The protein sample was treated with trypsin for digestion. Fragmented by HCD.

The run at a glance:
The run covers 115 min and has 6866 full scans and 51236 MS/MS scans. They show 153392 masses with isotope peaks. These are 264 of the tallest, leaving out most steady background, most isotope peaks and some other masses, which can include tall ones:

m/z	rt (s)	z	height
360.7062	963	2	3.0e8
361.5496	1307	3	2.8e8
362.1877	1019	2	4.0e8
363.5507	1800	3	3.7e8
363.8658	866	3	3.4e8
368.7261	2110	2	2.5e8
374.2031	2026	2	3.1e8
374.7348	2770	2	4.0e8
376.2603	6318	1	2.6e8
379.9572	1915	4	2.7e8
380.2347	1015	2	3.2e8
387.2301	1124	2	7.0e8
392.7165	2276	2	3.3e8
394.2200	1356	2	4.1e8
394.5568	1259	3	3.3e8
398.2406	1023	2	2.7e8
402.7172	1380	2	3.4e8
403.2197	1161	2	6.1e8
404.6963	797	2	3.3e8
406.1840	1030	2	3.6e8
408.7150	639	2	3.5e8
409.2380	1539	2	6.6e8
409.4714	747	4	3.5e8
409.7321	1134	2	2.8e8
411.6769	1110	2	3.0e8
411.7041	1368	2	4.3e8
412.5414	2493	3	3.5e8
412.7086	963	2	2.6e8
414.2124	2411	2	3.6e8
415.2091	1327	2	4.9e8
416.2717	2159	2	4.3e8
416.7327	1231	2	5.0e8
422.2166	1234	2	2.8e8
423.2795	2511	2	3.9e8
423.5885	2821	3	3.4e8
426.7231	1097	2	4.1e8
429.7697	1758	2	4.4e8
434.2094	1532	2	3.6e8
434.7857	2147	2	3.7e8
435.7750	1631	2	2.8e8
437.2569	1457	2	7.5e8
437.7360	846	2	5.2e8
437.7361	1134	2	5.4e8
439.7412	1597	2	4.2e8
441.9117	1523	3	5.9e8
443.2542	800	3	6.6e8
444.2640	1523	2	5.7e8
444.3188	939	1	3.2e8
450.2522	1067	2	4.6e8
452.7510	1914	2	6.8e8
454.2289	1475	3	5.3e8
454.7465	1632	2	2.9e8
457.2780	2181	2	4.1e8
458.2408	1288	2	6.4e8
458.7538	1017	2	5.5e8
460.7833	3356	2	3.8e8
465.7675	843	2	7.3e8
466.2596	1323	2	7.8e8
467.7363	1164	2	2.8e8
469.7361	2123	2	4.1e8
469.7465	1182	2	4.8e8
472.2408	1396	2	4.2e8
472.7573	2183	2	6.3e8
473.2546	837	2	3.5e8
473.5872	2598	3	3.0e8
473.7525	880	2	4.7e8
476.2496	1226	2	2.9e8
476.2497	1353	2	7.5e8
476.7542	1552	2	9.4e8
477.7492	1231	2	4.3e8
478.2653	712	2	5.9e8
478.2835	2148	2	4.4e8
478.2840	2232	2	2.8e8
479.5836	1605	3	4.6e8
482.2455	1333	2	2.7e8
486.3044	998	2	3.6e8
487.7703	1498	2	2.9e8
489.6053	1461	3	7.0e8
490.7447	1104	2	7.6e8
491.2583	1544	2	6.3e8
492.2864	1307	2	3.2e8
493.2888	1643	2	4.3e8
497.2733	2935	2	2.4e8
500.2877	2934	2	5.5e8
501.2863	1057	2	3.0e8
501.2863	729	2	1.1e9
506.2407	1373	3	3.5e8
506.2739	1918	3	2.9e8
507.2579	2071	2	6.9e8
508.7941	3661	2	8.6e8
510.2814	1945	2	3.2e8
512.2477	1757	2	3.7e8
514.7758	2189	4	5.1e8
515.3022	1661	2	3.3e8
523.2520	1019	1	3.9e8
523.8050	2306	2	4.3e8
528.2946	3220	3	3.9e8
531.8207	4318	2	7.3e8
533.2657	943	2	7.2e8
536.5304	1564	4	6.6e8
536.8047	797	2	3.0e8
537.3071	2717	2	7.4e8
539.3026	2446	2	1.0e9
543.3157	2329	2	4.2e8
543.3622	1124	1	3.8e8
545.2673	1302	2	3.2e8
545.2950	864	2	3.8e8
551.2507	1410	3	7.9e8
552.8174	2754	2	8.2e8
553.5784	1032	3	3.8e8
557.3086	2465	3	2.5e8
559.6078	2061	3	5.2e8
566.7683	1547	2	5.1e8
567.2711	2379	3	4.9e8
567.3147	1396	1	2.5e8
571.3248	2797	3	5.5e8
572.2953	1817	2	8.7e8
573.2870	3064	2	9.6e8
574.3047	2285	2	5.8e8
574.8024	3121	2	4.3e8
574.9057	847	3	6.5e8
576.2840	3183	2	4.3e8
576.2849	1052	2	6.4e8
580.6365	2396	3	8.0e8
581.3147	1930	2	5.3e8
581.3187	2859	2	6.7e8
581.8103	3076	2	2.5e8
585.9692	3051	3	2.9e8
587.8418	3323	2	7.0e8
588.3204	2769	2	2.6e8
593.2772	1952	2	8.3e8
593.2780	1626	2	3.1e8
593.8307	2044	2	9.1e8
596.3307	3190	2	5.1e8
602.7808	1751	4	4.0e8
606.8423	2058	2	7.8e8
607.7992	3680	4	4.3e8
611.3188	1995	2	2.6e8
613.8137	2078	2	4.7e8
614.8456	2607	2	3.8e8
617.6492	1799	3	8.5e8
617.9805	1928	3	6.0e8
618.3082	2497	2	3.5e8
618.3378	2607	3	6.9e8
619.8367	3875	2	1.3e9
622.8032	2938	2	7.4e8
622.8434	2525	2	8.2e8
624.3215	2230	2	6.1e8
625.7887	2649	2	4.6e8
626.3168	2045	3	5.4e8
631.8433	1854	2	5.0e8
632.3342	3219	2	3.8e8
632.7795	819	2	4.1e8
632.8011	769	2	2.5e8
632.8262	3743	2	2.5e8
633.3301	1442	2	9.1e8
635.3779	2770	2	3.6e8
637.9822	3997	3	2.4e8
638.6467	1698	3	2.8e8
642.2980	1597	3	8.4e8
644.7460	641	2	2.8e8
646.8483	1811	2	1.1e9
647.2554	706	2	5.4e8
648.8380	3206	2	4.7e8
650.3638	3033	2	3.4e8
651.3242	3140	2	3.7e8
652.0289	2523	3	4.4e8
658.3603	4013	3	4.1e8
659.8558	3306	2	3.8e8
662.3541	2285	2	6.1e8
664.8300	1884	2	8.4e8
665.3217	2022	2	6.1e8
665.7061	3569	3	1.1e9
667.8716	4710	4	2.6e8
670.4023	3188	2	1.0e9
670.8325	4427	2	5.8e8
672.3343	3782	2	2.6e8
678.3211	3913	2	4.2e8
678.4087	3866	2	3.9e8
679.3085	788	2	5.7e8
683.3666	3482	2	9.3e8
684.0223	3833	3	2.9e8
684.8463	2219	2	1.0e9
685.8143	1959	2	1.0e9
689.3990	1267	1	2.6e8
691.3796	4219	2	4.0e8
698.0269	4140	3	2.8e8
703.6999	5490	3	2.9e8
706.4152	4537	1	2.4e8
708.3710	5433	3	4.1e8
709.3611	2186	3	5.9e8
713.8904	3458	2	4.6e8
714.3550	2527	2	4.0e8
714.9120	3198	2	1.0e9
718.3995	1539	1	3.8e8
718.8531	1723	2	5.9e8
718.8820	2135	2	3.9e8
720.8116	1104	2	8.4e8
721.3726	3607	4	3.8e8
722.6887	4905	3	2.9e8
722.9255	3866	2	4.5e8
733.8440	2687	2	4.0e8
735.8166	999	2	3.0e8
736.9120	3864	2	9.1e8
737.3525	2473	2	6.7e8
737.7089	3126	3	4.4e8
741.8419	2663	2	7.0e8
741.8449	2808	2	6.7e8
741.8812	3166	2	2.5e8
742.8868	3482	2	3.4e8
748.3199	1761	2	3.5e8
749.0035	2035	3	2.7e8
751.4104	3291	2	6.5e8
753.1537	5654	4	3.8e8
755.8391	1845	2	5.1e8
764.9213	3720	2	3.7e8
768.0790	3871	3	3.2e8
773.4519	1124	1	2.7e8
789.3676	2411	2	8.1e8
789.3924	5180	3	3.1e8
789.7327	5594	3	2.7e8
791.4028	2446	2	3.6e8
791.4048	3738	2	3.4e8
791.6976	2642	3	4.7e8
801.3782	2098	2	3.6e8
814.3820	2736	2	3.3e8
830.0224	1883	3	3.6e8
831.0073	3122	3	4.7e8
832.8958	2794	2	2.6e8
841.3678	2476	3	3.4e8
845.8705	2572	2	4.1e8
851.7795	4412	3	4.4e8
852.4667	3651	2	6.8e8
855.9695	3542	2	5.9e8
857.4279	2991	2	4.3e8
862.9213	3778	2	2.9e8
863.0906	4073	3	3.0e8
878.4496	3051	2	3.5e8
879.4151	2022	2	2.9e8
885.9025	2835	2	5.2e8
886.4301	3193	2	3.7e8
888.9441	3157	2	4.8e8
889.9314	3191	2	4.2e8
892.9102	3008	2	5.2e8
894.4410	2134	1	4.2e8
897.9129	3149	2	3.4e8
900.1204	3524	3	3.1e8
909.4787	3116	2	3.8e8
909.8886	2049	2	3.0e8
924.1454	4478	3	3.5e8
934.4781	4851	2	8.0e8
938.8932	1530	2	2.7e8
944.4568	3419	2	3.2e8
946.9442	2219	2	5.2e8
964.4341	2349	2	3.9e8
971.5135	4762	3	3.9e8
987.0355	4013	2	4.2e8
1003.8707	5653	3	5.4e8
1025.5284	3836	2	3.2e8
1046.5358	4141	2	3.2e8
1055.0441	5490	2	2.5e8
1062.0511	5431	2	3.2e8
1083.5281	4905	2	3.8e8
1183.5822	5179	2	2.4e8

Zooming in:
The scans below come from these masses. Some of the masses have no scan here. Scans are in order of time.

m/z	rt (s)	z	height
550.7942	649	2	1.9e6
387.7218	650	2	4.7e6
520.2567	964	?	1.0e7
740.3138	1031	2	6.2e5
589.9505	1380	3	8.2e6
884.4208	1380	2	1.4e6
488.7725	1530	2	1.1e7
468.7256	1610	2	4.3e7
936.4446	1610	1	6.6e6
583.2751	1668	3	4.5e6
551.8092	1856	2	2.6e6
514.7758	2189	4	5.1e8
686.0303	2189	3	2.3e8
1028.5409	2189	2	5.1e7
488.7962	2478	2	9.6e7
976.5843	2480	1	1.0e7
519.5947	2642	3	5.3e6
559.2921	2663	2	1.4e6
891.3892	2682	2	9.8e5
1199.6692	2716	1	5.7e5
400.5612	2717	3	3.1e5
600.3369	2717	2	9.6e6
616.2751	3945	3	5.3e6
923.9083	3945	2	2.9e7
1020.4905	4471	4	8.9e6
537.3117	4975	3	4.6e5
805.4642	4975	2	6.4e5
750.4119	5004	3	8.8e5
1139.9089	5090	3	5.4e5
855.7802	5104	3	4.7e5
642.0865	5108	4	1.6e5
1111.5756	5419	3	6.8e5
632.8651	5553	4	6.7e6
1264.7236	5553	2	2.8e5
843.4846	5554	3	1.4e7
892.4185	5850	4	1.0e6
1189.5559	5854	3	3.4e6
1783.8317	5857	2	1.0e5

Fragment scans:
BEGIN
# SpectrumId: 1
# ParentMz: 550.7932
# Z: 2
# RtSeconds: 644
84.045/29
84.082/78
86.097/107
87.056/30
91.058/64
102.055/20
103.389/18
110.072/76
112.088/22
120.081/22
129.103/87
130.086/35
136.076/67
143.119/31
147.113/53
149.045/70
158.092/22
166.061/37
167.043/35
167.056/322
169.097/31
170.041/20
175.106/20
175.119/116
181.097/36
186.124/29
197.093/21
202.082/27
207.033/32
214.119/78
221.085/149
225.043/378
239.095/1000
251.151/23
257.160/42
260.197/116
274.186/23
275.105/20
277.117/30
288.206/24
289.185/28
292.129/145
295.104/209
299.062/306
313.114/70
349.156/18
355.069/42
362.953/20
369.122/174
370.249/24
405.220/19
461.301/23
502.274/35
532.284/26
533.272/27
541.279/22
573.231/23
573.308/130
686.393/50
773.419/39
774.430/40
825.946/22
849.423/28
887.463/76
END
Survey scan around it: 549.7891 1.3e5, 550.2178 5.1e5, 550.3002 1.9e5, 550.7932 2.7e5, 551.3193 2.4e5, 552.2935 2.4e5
Top candidate: VNNSIAQAQR (90%)
Annotation:
ion	m/z
y5	573.308
y1	175.119
imm. L/I	86.097
b2	214.119
y8	887.463
y6	686.393
y7	773.419
y4	502.274
imm. N	87.056
imm. Q-17	84.045
a2	186.124
y1-17	158.092
imm. R-17	112.088
b2-17	197.093

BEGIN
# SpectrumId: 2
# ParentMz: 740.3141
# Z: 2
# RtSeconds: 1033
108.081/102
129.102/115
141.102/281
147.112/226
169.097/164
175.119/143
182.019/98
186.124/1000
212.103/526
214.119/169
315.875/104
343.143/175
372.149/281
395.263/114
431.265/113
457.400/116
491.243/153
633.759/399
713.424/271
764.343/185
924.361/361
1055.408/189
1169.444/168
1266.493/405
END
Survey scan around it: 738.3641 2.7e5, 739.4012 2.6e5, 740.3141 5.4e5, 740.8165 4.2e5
Top candidate: NVPNMC[Carbamidomethyl]GTDNTEK (99%)
Annotation:
ion	m/z
a2	186.124
int PN	212.103
y11	1266.493
y11^2	633.759
y8	924.361
y1	147.112
y9	1055.408
y7	764.343
int PNM	343.143
b2	214.119
y10	1169.444
y4	491.243
y1-18	129.102

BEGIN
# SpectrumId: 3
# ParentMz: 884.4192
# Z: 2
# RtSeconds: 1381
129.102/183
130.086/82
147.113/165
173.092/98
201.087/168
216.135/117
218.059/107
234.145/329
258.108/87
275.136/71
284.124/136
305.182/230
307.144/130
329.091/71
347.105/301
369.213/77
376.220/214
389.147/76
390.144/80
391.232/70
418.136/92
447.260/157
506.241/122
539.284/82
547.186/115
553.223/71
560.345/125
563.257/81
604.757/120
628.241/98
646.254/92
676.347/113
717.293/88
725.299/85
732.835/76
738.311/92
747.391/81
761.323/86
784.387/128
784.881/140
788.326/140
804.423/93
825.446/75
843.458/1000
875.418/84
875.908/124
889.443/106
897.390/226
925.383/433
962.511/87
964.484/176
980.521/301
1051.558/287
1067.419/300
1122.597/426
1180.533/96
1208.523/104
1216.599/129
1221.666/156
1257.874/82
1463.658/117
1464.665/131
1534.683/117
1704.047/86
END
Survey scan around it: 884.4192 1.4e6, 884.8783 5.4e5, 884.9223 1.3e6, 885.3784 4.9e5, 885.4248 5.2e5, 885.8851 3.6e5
Top candidate: AEGC[Carbamidomethyl]EVAAHPADIAAASK (99%)
Annotation:
ion	m/z
y9	843.458
b9	925.383
y12	1122.597
y2	234.145
int EGC[Carbamidomethyl]	347.105
y10	980.521
y11	1051.558
y3	305.182
a9	897.390
y4	376.220
y1-18	129.102
b2	201.087
y1	147.113
y5	447.260
y13	1221.666
b8	788.326
int PAD	284.124
b15 M+1	1464.665
y16^2	784.387
y6	560.345
parent-17^2	875.908
b12^2	604.757
b16	1534.683
b15	1463.658
y2-18	216.135
b5	547.186
int GC[Carbamidomethyl]	218.059
b12	1208.523
b6-18	628.241
a2	173.092
b4	418.136
b6	646.254
b7	717.293
y10-18	962.511
b3	258.108
parent-18^2	875.418
int PADIAA	539.284
y1-17	130.086
a4	390.144
int C[Carbamidomethyl]EV	389.147
y9-18	825.446
int EGC[Carbamidomethyl]-18	329.091

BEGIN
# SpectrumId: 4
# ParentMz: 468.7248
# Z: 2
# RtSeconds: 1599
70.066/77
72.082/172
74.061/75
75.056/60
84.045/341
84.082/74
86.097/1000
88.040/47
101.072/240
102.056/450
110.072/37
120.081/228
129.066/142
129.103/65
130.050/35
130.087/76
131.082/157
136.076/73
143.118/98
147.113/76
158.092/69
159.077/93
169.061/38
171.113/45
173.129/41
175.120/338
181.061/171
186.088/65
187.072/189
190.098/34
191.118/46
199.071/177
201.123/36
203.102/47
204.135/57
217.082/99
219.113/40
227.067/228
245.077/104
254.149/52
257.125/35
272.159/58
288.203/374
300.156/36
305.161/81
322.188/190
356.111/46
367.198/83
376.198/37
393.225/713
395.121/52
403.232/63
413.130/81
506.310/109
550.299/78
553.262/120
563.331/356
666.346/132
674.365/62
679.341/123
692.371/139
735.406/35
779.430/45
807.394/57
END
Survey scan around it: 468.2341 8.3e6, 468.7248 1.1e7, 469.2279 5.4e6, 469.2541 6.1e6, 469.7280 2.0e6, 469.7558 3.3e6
Top candidate: EDEGIAFR (99%)
Annotation:
ion	m/z
imm. L/I	86.097
y3	393.225
a1	102.056
y5	563.331
imm. E-18	84.045
y1	175.120
imm. F	120.081
b2-18	227.067
y2	322.188
int EG	187.072
y6	692.371
y4	506.310
b2	245.077
a2	217.082
int GI-28	143.118
int EG-28	159.077
y2-17	305.161
b4-18	413.130
y1-17	158.092
y6-18	674.365
y7	807.394
imm. D	88.040
int AF-28	191.118
b3-18	356.111
int GI	171.113
int AF	219.113
int EG-18	169.061
y3-17	376.198
int EGI	300.156
Likely also present: AGQEFDLR, 2+, precursor 468.23. Ions: b2 129.066, b3 257.125, y2 288.203, y3 403.232, y4 550.299, y5 679.341

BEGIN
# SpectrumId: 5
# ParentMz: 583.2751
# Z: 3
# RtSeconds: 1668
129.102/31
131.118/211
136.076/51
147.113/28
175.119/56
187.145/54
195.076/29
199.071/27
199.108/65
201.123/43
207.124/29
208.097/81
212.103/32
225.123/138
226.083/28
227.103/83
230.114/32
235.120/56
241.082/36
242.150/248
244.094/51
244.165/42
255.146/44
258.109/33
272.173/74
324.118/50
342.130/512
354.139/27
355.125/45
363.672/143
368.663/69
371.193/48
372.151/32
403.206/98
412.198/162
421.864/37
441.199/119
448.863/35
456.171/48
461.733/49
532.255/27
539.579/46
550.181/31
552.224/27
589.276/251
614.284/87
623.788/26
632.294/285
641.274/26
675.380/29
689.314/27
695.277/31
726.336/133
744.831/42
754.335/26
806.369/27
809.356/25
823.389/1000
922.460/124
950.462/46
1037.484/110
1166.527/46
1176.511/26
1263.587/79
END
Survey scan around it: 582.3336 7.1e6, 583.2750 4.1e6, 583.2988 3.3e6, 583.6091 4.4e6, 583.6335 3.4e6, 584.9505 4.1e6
Top candidate: LQENPEDVPHGEMPR (99%)
Annotation:
ion	m/z
y7	823.389
int PED	342.130
y11^2	632.294
y5	589.276
b2	242.150
y7^2	412.198
y6^2	363.672
b2-17	225.123
y6	726.336
y8	922.460
int PEDV	441.199
y9	1037.484
int PE	227.103
y11	1263.587
y2	272.173
int PE-28	199.108
y1	175.119
int PH	235.120
int EN	244.094
int PED-18	324.118
y8^2	461.733
b3	371.193
int NPED	456.171
y10	1166.527
y2-17	255.146
y13-18^2	744.831
int QE	258.109
int NP	212.103
int QE-28	230.114
int QEN	372.151
int PH-28	207.124
int EN-18	226.083
y7-17	806.369
y4	532.255
int PHGEM	552.224
y12^2	689.314
int QEN-18	354.139
y14-17^2	809.356

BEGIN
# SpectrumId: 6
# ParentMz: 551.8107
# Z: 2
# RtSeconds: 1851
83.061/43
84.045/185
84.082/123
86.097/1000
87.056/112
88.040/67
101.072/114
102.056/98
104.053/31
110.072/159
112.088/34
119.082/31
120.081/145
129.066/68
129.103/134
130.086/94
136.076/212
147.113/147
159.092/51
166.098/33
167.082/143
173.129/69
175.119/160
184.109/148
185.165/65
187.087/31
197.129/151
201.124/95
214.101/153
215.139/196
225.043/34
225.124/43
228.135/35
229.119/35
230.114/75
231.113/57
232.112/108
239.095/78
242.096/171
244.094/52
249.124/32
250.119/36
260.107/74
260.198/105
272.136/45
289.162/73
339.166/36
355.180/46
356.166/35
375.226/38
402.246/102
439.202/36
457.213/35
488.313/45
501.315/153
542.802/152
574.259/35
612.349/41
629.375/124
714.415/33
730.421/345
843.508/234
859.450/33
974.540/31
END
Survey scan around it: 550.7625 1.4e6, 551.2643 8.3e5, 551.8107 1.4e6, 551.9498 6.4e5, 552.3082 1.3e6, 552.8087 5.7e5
Top candidate: QMITQVINR (90%)
Annotation:
ion	m/z
imm. L/I	86.097
y6	730.421
y7	843.508
int IT	215.139
imm. Q-17	84.045
b2-18	242.096
y1	175.119
y4	501.315
parent-18^2	542.802
int IT-18	197.129
y5	629.375
a1	101.072
imm. N	87.056
a2	232.112
y3	402.246
int TQ	230.114
b2	260.107
y2	289.162
b3-18	355.180
y2-17	272.136
y5-17	612.349
b3-17	356.166
int QV	228.135
b4-17	457.213
imm. R-17	112.088
y8	974.540
imm. M	104.053

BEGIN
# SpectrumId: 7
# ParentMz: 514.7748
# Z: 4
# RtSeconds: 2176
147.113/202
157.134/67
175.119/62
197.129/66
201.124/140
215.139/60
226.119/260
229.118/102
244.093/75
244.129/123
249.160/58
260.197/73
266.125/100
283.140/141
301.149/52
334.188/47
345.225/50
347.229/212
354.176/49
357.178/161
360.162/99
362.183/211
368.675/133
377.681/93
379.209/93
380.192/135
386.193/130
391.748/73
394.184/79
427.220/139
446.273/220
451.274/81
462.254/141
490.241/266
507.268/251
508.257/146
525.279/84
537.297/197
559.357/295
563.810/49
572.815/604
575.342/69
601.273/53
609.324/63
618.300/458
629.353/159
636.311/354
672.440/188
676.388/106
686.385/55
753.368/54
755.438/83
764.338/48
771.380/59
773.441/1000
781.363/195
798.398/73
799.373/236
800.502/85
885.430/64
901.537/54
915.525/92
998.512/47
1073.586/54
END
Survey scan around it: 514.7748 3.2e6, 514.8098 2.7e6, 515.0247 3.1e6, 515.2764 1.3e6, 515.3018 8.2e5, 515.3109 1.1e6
Top candidate: ELHQQYLAGDKPTLDSLK (99%)
Annotation:
ion	m/z
y7	773.441
y11^2	572.815
b5-18	618.300
b5	636.311
b4-18	490.241
int LHQQ	507.268
b6	799.373
y3	347.229
b3-18	362.183
y1	147.113
y10^2	537.297
b6-18	781.363
y12^2	629.353
b4	508.257
y4	462.254
int SL	201.124
int PTLD	427.220
b3	380.192
int DK	244.129
y6	676.388
int HQ	266.125
int LHQ	379.209
y8^2	451.274
int HQQ	394.184
int AGD	244.093
y2	260.197
y5	575.342
a2	215.139
a6	771.380
y10	1073.586
y8	901.537
int GDK	301.149
y11-18^2	563.810
Likely also present: LDQLITAVR, 2+, precursor 514.81. Ions: y1 175.119, b2 229.118, y3 345.225, b3 357.178, y4 446.273, y5 559.357, y6 672.440, y7 800.502, y8 915.525

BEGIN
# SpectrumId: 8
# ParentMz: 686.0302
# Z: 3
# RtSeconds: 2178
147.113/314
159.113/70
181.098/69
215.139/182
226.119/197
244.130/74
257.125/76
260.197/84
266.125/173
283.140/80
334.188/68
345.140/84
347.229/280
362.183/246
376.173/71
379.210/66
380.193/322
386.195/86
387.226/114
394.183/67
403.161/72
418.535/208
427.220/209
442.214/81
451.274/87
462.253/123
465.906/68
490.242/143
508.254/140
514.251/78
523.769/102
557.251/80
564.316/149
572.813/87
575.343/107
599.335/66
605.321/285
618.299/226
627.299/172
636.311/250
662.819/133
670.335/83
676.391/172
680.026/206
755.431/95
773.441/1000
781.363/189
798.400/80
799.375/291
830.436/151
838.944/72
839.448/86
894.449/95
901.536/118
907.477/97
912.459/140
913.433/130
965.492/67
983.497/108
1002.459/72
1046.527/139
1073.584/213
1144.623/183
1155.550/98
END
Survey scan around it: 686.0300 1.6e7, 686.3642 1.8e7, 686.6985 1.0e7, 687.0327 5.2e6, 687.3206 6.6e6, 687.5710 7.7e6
Same neutral mass as scan 7, at another charge and at about the same time. The peaks in common include scan 7's y4, y5, y6, y7, y8, y8^2, y10 and y11^2.
Top candidate: ELHQQYLAGDKPTLDSLK (99%)
Annotation:
ion	m/z
y7	773.441
b3	380.193
y1	147.113
b6	799.375
y16^3	605.321
y3	347.229
b5	636.311
b3-18	362.183
b5-18	618.299
y10	1073.584
int PTLD	427.220
parent-18^3	680.026
b6-18	781.363
y11	1144.623
a2	215.139
int HQ	266.125
y6	676.391
y15-17^2	830.436
b4-18	490.242
b7	912.459
b4	508.254
y4	462.253
y8	901.536
y7^2	387.226
b8	983.497
y5	575.343
b10	1155.550
y16^2	907.477
b7-18	894.449
y7-18	755.431
y11^2	572.813
y8^2	451.274
y15^2 M+1	839.448
y2	260.197
int HQQY	557.251
int PTLDS	514.251
int QQ	257.125
int DK	244.130
y15^2	838.944
int HQQ	394.183
b8-18	965.492
int LHQ	379.210

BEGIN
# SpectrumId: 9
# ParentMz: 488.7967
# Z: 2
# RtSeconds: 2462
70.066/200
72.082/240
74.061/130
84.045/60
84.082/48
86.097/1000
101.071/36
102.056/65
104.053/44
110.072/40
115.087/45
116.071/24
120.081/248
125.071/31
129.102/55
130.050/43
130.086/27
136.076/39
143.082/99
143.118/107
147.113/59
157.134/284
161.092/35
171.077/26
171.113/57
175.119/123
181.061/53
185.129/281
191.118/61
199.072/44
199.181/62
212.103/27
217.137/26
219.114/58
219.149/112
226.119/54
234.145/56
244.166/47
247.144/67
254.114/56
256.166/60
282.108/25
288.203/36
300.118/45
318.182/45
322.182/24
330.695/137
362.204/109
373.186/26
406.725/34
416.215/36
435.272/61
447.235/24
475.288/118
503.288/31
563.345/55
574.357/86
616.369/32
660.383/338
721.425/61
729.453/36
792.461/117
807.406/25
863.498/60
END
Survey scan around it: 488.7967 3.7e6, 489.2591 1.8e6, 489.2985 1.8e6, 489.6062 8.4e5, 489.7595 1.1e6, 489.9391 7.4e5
Top candidate: LAAFVLGASK (99%)
Annotation:
ion	m/z
imm. L/I	86.097
a2	157.134
b2	185.129
imm. F	120.081
imm. V	72.082
y5	475.288
y8	792.461
int FV-28	219.149
y4	362.204
int LG-28	143.118
int AA	143.082
y6	574.357
int FV	247.144
y7	721.425
int AF-28	191.118
b3	256.166
y9	863.498
y1	147.113
int AF	219.114
int LG	171.113
y2	234.145
y1-18	129.102
imm. K-17	84.082
int AA-28	115.087
int AFV	318.182
y1-17	130.086

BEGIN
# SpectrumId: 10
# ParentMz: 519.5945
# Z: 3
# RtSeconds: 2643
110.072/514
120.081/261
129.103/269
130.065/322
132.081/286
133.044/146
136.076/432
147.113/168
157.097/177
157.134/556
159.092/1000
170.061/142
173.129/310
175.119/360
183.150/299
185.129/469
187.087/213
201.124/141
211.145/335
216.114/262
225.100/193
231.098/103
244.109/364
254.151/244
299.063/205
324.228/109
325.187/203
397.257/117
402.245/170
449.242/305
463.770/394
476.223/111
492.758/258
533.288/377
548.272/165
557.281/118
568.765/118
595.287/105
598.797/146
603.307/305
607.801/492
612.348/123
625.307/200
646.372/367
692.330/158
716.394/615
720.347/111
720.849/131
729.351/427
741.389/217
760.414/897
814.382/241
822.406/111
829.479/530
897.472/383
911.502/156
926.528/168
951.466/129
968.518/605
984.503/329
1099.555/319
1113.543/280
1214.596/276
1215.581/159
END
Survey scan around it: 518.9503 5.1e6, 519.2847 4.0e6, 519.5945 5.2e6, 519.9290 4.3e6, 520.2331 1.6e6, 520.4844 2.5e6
Top candidate: VGWTESHNLMNLR (99%)
Annotation:
ion	m/z
imm. W	159.092
y6	760.414
imm. H	110.072
y10^2	607.801
y12^2	729.351
y7	897.472
y4	533.288
y5	646.372
int GW	244.109
y1	175.119
y8	984.503
y7^2	449.242
y9	1113.543
y10	1214.596
a2	129.103
int GW-28	216.114
y8^2	492.758
int SH	225.100
b2	157.097
y3	402.245
y9-18^2	548.272
y11-17^2	692.330
y10-18^2	598.797
y12-18^2 M+1	720.849
y9^2	557.281
y12-18^2	720.347
int TE	231.098

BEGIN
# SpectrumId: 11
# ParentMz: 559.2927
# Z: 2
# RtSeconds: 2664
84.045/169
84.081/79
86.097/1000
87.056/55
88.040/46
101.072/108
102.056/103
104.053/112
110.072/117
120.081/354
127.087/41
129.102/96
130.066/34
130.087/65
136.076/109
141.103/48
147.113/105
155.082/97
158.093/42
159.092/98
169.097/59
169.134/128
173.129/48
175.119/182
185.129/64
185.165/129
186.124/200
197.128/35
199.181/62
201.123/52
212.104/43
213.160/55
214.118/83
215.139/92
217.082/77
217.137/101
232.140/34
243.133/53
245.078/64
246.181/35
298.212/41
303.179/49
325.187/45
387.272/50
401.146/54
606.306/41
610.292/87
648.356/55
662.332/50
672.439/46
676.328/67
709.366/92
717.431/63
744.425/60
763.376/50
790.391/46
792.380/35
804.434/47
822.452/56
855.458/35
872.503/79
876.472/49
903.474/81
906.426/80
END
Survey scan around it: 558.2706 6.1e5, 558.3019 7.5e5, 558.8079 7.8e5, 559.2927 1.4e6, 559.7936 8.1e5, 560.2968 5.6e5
Top candidate: PGMDPNIFVK (35%)
Annotation:
ion	m/z
imm. L/I	86.097
imm. F	120.081
imm. M	104.053
y1	147.113
b2	155.082
y1-18	129.102
imm. K-17	84.081
y1-17	130.087
y6	717.431
imm. N	87.056
b4	401.146
imm. D	88.040
int PNI	325.187
a2	127.087
y2	246.181

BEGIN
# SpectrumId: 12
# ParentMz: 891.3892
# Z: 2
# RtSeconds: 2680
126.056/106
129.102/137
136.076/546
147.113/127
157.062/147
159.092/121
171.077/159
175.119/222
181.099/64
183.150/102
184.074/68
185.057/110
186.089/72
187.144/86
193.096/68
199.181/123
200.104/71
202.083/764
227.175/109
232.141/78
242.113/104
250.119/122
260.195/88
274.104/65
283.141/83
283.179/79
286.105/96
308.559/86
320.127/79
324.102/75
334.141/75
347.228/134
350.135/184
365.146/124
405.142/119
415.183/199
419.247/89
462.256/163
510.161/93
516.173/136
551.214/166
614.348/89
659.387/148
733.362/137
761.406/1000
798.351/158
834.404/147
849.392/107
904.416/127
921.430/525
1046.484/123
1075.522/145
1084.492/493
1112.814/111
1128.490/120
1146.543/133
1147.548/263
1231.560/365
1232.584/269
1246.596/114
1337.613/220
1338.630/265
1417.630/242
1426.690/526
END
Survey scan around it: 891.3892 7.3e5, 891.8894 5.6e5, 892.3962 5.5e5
Top candidate: SNYGEFYC[Carbamidomethyl]PTTDSLK (99%)
Annotation:
ion	m/z
y7	761.406
b2	202.083
imm. Y	136.076
y8	921.430
y9	1084.492
y10	1231.560
y12	1417.630
int PTTD	415.183
int YGE	350.135
b5	551.214
y4	462.256
y1-18	129.102
y3	347.228
y1	147.113
y8-17	904.416
b3	365.146
b4-17	405.142
b2-17	185.057
y2	260.195
int YC[Carbamidomethyl]	324.102
int GEF	334.141
b2-18	184.074

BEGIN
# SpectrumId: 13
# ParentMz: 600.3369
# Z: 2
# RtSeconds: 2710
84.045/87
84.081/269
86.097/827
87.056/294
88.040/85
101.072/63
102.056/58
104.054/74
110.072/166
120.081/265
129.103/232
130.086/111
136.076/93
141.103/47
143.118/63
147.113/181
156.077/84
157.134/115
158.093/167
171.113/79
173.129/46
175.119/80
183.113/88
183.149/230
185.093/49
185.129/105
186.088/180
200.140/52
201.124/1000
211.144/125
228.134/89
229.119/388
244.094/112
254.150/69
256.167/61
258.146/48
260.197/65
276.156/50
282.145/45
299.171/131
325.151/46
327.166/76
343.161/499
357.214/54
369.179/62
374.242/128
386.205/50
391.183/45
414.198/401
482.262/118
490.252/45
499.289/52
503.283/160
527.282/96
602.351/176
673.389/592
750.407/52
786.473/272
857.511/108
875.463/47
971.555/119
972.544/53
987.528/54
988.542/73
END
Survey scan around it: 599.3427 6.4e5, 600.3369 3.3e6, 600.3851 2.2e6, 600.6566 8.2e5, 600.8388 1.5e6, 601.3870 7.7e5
Top candidate: DLNAIAVENIK (99%)
Annotation:
ion	m/z
a2	201.124
imm. L/I	86.097
y6	673.389
b3	343.161
b4	414.198
b2	229.119
imm. N	87.056
y7	786.473
imm. K-17	84.081
y1-18	129.103
y1	147.113
int NA	186.088
y5	602.351
int NA-28	158.093
y4	503.283
int LNA	299.171
y3	374.242
y9	971.555
int AI-28	157.134
int EN	244.094
y1-17	130.086
y8	857.511
int AI	185.129
b5	527.282
int LN	228.134
imm. E-18	84.045
a1	88.040
int AV	171.113
y2	260.197
int AV-28	143.118
int AIA	256.167
imm. E	102.056
y3-17	357.214
a5	499.289
int LN-28	200.140
a4	386.205
b3-18	325.151

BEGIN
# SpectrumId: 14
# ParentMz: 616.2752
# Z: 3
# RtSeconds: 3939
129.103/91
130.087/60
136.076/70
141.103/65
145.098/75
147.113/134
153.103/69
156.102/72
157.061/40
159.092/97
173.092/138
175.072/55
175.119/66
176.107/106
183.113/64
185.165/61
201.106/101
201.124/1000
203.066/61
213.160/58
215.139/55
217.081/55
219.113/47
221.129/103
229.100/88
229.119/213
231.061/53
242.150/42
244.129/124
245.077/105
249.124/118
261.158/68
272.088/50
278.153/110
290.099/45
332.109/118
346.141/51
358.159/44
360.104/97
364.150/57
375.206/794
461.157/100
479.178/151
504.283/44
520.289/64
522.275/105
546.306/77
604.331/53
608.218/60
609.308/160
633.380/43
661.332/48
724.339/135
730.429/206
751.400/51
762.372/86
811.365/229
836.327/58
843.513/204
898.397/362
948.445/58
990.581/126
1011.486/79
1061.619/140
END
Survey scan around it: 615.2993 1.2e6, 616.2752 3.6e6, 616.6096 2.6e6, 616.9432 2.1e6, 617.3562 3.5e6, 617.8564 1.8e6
Top candidate: DIFTDDELSSDSFPMK (99%)
Annotation:
ion	m/z
a2	201.124
y3	375.206
y8	898.397
y7	811.365
b2	229.119
y5	609.308
int FTDD	479.178
y6	724.339
y1	147.113
int TDD	332.109
int FT	249.124
y2	278.153
y4	522.275
int DE	245.077
int FT-28	221.129
int PM-28	201.106
int DDE	360.104
y1-18	129.103
int PM	229.100
y9	1011.486
int IF	261.158
int SD	203.066
y1-17	130.087
b7	836.327
int FTD	364.150
int SS	175.072
int TD	217.081
int DD	231.061
int FTD-18	346.141
int SSD-18	272.088
int SSD	290.099
int DEL	358.159
int SS-18	157.061

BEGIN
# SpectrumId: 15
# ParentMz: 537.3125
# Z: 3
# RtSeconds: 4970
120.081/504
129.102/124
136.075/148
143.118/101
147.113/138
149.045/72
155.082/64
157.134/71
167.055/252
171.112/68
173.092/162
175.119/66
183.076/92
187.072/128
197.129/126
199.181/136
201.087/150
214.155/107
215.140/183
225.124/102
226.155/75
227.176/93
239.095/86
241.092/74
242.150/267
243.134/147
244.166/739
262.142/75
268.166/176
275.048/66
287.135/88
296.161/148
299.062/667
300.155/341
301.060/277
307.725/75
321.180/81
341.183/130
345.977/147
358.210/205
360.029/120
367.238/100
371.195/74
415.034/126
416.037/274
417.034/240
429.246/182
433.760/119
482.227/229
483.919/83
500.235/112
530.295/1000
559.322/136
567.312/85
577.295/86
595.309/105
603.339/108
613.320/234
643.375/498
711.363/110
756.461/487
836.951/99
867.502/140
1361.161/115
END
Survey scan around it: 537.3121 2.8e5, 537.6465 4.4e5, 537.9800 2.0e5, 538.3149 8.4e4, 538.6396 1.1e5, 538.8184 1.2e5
Top candidate: EALEGLLQLITANPK (99%)
Annotation:
ion	m/z
y5	530.295
y2	244.166
y6	643.375
y7	756.461
int LEG	300.155
int LQ	242.150
b6	613.320
b5-18	482.227
y3	358.210
int IT	215.140
y4	429.246
a2	173.092
b2	201.087
b3-18	296.161
int LE	243.134
y8-17	867.502
y1	147.113
int LL-28	199.181
y3-17	341.183
int EG	187.072
int IT-18	197.129
y1-18	129.102
y8-18^2	433.760
b5	500.235
int LQ-28	214.155
b6-18	595.309
int LE-18	225.124
int GL-28	143.118
int LL	227.176
b2-18	183.076
int TAN	287.135
y2-18	226.155
int ALEG	371.195
int GL	171.112

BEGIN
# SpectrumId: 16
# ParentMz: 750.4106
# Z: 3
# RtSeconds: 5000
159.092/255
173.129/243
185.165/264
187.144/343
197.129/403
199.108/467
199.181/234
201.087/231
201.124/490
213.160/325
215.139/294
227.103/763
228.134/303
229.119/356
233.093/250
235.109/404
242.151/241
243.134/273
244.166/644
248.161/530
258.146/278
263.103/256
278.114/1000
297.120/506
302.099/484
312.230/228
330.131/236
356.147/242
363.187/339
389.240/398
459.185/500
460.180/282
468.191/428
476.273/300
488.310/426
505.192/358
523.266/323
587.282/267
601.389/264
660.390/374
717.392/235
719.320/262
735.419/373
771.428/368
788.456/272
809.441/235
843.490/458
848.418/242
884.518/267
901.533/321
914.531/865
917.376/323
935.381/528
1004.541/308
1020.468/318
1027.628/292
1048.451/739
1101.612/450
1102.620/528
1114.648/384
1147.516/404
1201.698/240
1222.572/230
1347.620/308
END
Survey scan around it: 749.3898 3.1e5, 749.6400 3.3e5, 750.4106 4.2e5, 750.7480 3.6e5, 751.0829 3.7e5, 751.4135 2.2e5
Top candidate: YNIGGVLSETTSLANQIVLEK (90%)
Annotation:
ion	m/z
b2	278.114
y8	914.531
y7	843.490
y4	488.310
y3	389.240
y10	1114.648
int IGG	228.134
y9	1027.628
y2-18	258.146
b6-17	587.282
y5	601.389
b7	717.392
b12	1222.572
Likely also present: MREEC[Carbamidomethyl]QTLVAELQALLDTK, 3+, precursor 750.05. Ions: y2 248.161, y3 363.187, y4 476.273, y6 660.390, y7 788.456, y8 901.533, b8 1048.451, y10 1101.612, b9 1147.516

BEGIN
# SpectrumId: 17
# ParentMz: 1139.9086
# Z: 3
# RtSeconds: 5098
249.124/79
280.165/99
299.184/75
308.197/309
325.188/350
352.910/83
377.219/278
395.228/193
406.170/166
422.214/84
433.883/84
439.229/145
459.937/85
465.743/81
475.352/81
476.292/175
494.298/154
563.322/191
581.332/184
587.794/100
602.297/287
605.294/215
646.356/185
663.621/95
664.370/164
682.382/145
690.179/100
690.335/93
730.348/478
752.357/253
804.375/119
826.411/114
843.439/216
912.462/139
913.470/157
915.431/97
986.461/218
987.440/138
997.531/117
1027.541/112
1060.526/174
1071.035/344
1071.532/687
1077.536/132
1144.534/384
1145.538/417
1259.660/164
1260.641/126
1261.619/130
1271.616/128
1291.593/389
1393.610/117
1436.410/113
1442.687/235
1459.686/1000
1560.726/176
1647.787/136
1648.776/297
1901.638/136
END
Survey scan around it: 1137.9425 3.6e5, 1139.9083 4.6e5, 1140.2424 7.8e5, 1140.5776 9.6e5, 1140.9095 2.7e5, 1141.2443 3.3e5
Top candidate: SIPVQNYQISFPPLSVSTPAFGTSFFENSQK (90%)
Annotation:
ion	m/z
y13	1459.686
y20^2 M+1	1071.532
y13^2	730.348
y10 M+1	1145.538
y11	1291.593
y10	1144.534
int PVQ	325.188
y20^2	1071.035
int PPL	308.197
int PVQNY	602.297
y6	752.357
y13-17	1442.687
y8	986.461
y5	605.294
int PPLS	395.228
int PPLSVS	581.332
y14	1560.726
int QNY	406.170
b11-18	1259.660
b8-18 M+1	913.470
int PPLSV	494.298
int PVQN	439.229
b8-18	912.462
y15	1647.787
b11-17	1260.641
b3-18	280.165

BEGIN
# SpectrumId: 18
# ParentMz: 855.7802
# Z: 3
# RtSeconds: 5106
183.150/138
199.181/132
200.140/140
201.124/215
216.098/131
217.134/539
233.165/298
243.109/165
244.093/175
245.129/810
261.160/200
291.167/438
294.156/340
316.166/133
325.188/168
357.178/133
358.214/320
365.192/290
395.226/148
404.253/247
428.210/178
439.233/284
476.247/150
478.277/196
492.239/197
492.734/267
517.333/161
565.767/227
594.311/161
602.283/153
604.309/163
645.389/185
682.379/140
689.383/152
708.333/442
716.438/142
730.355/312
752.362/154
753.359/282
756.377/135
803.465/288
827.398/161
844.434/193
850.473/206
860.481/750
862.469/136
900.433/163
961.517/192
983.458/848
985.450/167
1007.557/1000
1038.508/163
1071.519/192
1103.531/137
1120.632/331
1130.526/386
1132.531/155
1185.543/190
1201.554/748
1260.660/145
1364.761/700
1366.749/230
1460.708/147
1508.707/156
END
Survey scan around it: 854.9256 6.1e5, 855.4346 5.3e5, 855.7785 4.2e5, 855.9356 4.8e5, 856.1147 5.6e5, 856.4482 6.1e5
Top candidate: GVHAIDDFQFAPFIFGSAQLIGSK (99%)
Annotation:
ion	m/z
y10	1007.557
b9	983.458
int PF	245.129
y9	860.481
b11	1201.554
y13	1364.761
int PF-28	217.134
b7	708.333
y3	291.167
b10	1130.526
b3	294.156
y11	1120.632
int PFI	358.214
int FI-28	233.165
b4	365.192
y8	803.465
y4	404.253
b10^2	565.767
int FI	261.160
b9^2	492.239
b5	478.277
b15-18^2	844.434
y6	645.389
b8^2	428.210
y5	517.333
y7	716.438
int FAP	316.166
int GSA	216.098

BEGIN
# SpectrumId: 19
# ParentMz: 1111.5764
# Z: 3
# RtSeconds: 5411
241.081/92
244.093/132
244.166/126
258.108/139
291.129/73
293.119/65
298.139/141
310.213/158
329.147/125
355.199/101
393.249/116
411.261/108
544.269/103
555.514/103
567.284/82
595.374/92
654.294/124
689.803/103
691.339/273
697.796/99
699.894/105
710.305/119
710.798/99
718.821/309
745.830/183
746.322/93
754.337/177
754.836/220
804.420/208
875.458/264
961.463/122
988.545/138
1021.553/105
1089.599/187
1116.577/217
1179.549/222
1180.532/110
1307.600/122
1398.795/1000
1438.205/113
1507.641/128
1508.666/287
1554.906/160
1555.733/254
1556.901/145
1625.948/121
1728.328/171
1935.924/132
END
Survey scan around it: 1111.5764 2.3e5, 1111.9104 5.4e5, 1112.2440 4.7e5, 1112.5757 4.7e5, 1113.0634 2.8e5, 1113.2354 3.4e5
Top candidate: AFITHGGYNSMQEAISAGVPLVTIALFGDQPK (90%)
Annotation:
ion	m/z
y13	1398.795
b13^2	718.821
y6	691.339
y8	875.458
b14^2 M+1	754.836
y7	804.420
y10	1089.599
b14-17^2	745.830
b14^2	754.337
y15	1554.906
int VPL	310.213
int QE	258.108
y9	988.545
int DQ	244.093
b14	1507.641
y2	244.166
int QEA	329.147
b12^2	654.294
b9	961.463
b12	1307.600
y16	1625.948
b13-17^2	710.305
int PLVT	411.261
y13^2	699.894
y5	544.269
y3-17	355.199

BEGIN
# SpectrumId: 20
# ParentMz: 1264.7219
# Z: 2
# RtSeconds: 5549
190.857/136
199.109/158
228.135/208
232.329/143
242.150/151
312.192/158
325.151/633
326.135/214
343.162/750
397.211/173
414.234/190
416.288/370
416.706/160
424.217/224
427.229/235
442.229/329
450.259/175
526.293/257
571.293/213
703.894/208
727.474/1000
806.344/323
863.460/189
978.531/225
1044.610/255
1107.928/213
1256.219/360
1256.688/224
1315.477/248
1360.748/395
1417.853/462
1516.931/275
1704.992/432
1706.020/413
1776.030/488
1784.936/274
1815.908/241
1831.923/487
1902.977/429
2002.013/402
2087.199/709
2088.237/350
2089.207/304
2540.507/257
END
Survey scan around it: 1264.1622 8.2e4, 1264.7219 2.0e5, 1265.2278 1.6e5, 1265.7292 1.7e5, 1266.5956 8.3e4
Top candidate: QVDVPTLAGMVGVLANHVPTIGVLK (90%)
Annotation:
ion	m/z
y7	727.474
b3	343.162
y21	2087.199
b3-18	325.151
y18	1776.030
y14	1417.853
y17	1704.992
y4	416.288
parent-17^2	1256.219
b4	442.229
y15	1516.931
b18-17	1784.936
b4-18	424.217
b3-17	326.135
int PTLAGM	571.293
b2	228.135
a4	414.234
b9-18	863.460
int PTL	312.192
int PT	199.109
int LAG	242.150

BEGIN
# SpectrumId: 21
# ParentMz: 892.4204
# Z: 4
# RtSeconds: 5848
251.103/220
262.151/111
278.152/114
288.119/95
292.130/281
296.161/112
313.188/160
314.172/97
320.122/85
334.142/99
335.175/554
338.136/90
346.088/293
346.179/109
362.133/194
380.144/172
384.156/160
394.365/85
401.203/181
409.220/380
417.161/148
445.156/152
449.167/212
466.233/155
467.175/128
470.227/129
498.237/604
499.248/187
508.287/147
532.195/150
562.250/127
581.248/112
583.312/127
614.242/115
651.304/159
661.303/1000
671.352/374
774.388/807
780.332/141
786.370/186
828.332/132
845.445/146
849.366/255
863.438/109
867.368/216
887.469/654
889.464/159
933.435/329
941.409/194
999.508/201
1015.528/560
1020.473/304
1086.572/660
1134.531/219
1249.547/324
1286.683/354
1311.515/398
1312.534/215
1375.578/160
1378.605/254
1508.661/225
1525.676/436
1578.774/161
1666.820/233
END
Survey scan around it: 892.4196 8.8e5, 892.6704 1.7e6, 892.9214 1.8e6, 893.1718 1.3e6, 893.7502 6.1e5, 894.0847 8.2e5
Top candidate: EALSTYDSVDDDVLQSYSEYSLAQLIYYGMK (99%)
Annotation:
ion	m/z
y5	661.303
y6	774.388
y9	1086.572
y7	887.469
y4	498.237
y8	1015.528
y3	335.175
b12	1311.515
y11	1286.683
int DDD	346.088
b8-18	849.366
int SY	251.103
b8	867.368
int TYD-18	362.133
b4	401.203
int TYD	380.144
y13	1578.774
int YYG	384.156
int LAQ	313.188
int VDDD	445.156
int DSVD	417.161
b7	780.332
int STYD	467.175
y2	278.152
b3-18	296.161
b3	314.172
int SYS	338.136
int SYS-18	320.122

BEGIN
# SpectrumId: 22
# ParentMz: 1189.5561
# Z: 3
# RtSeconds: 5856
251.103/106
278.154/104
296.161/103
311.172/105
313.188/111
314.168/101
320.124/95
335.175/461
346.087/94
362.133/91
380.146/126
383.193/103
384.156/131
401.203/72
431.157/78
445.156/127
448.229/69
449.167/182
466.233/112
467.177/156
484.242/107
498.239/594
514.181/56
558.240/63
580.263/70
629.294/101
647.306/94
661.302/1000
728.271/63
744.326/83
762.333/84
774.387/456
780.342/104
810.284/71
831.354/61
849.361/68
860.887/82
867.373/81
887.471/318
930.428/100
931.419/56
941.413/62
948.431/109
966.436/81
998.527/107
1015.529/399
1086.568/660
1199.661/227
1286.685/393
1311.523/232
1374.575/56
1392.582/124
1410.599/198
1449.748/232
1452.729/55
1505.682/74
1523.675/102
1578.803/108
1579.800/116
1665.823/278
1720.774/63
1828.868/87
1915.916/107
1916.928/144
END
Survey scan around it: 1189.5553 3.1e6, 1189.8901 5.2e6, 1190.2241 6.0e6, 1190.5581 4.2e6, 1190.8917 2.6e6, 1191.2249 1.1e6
Same neutral mass as scan 21, in a different charge state and at about the same time. The peaks in common include scan 21's y4, y5, y6, y7, y8, y9, y11 and y13.
Top candidate: EALSTYDSVDDDVLQSYSEYSLAQLIYYGMK (99%)
Annotation:
ion	m/z
y5	661.302
y9	1086.568
y4	498.239
y3	335.175
y6	774.387
y8	1015.529
y11	1286.685
y7	887.471
y14	1665.823
y12	1449.748
b12	1311.523
y10	1199.661
b13	1410.599
int STYD	467.177
y16 M+1	1916.928
int YYG	384.156
int VDDD	445.156
int TYD	380.146
b13-18	1392.582
y13 M+1	1579.800
int LAQ	313.188
b9-18	948.431
y13	1578.803
b5-18	484.242
y16	1915.916
int SY	251.103
b7	780.342
y2	278.154
b3-18	296.161
b4-18	383.193
b14	1523.675
b3	314.168
int DDD	346.087
b6-18	647.306
int TYD-18	362.133
b7-18	762.333
b9	966.436
b8	867.373
b4	401.203
b8-18	849.361

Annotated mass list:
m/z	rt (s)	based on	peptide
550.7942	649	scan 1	VNNSIAQAQR
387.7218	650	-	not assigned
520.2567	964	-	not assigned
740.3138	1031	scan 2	NVPNMC[Carbamidomethyl]GTDNTEK
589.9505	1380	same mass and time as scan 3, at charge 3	AEGC[Carbamidomethyl]EVAAHPADIAAASK
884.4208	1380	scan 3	AEGC[Carbamidomethyl]EVAAHPADIAAASK
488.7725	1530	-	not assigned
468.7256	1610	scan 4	EDEGIAFR
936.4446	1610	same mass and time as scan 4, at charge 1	EDEGIAFR
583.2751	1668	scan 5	LQENPEDVPHGEMPR
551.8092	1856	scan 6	QMITQVINR
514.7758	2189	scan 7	ELHQQYLAGDKPTLDSLK
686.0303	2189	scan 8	ELHQQYLAGDKPTLDSLK
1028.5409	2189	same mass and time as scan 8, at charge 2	ELHQQYLAGDKPTLDSLK
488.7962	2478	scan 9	LAAFVLGASK
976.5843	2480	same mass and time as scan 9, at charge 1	LAAFVLGASK
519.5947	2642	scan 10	VGWTESHNLMNLR
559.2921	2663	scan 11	PGMDPNIFVK (only a guess)
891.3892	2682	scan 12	SNYGEFYC[Carbamidomethyl]PTTDSLK
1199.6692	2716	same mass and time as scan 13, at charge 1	DLNAIAVENIK
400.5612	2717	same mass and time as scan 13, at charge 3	DLNAIAVENIK
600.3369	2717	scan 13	DLNAIAVENIK
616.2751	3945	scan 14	DIFTDDELSSDSFPMK
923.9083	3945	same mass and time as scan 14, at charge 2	DIFTDDELSSDSFPMK
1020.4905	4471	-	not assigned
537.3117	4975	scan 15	EALEGLLQLITANPK
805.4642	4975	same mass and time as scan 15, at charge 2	EALEGLLQLITANPK
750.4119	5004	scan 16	YNIGGVLSETTSLANQIVLEK
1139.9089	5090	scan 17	SIPVQNYQISFPPLSVSTPAFGTSFFENSQK
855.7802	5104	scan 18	GVHAIDDFQFAPFIFGSAQLIGSK
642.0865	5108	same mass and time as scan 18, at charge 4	GVHAIDDFQFAPFIFGSAQLIGSK
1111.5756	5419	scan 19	AFITHGGYNSMQEAISAGVPLVTIALFGDQPK
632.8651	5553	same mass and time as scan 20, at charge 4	QVDVPTLAGMVGVLANHVPTIGVLK
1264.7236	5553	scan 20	QVDVPTLAGMVGVLANHVPTIGVLK
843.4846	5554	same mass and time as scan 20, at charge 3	QVDVPTLAGMVGVLANHVPTIGVLK
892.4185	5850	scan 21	EALSTYDSVDDDVLQSYSEYSLAQLIYYGMK
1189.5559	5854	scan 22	EALSTYDSVDDDVLQSYSEYSLAQLIYYGMK
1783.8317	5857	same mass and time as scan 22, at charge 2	EALSTYDSVDDDVLQSYSEYSLAQLIYYGMK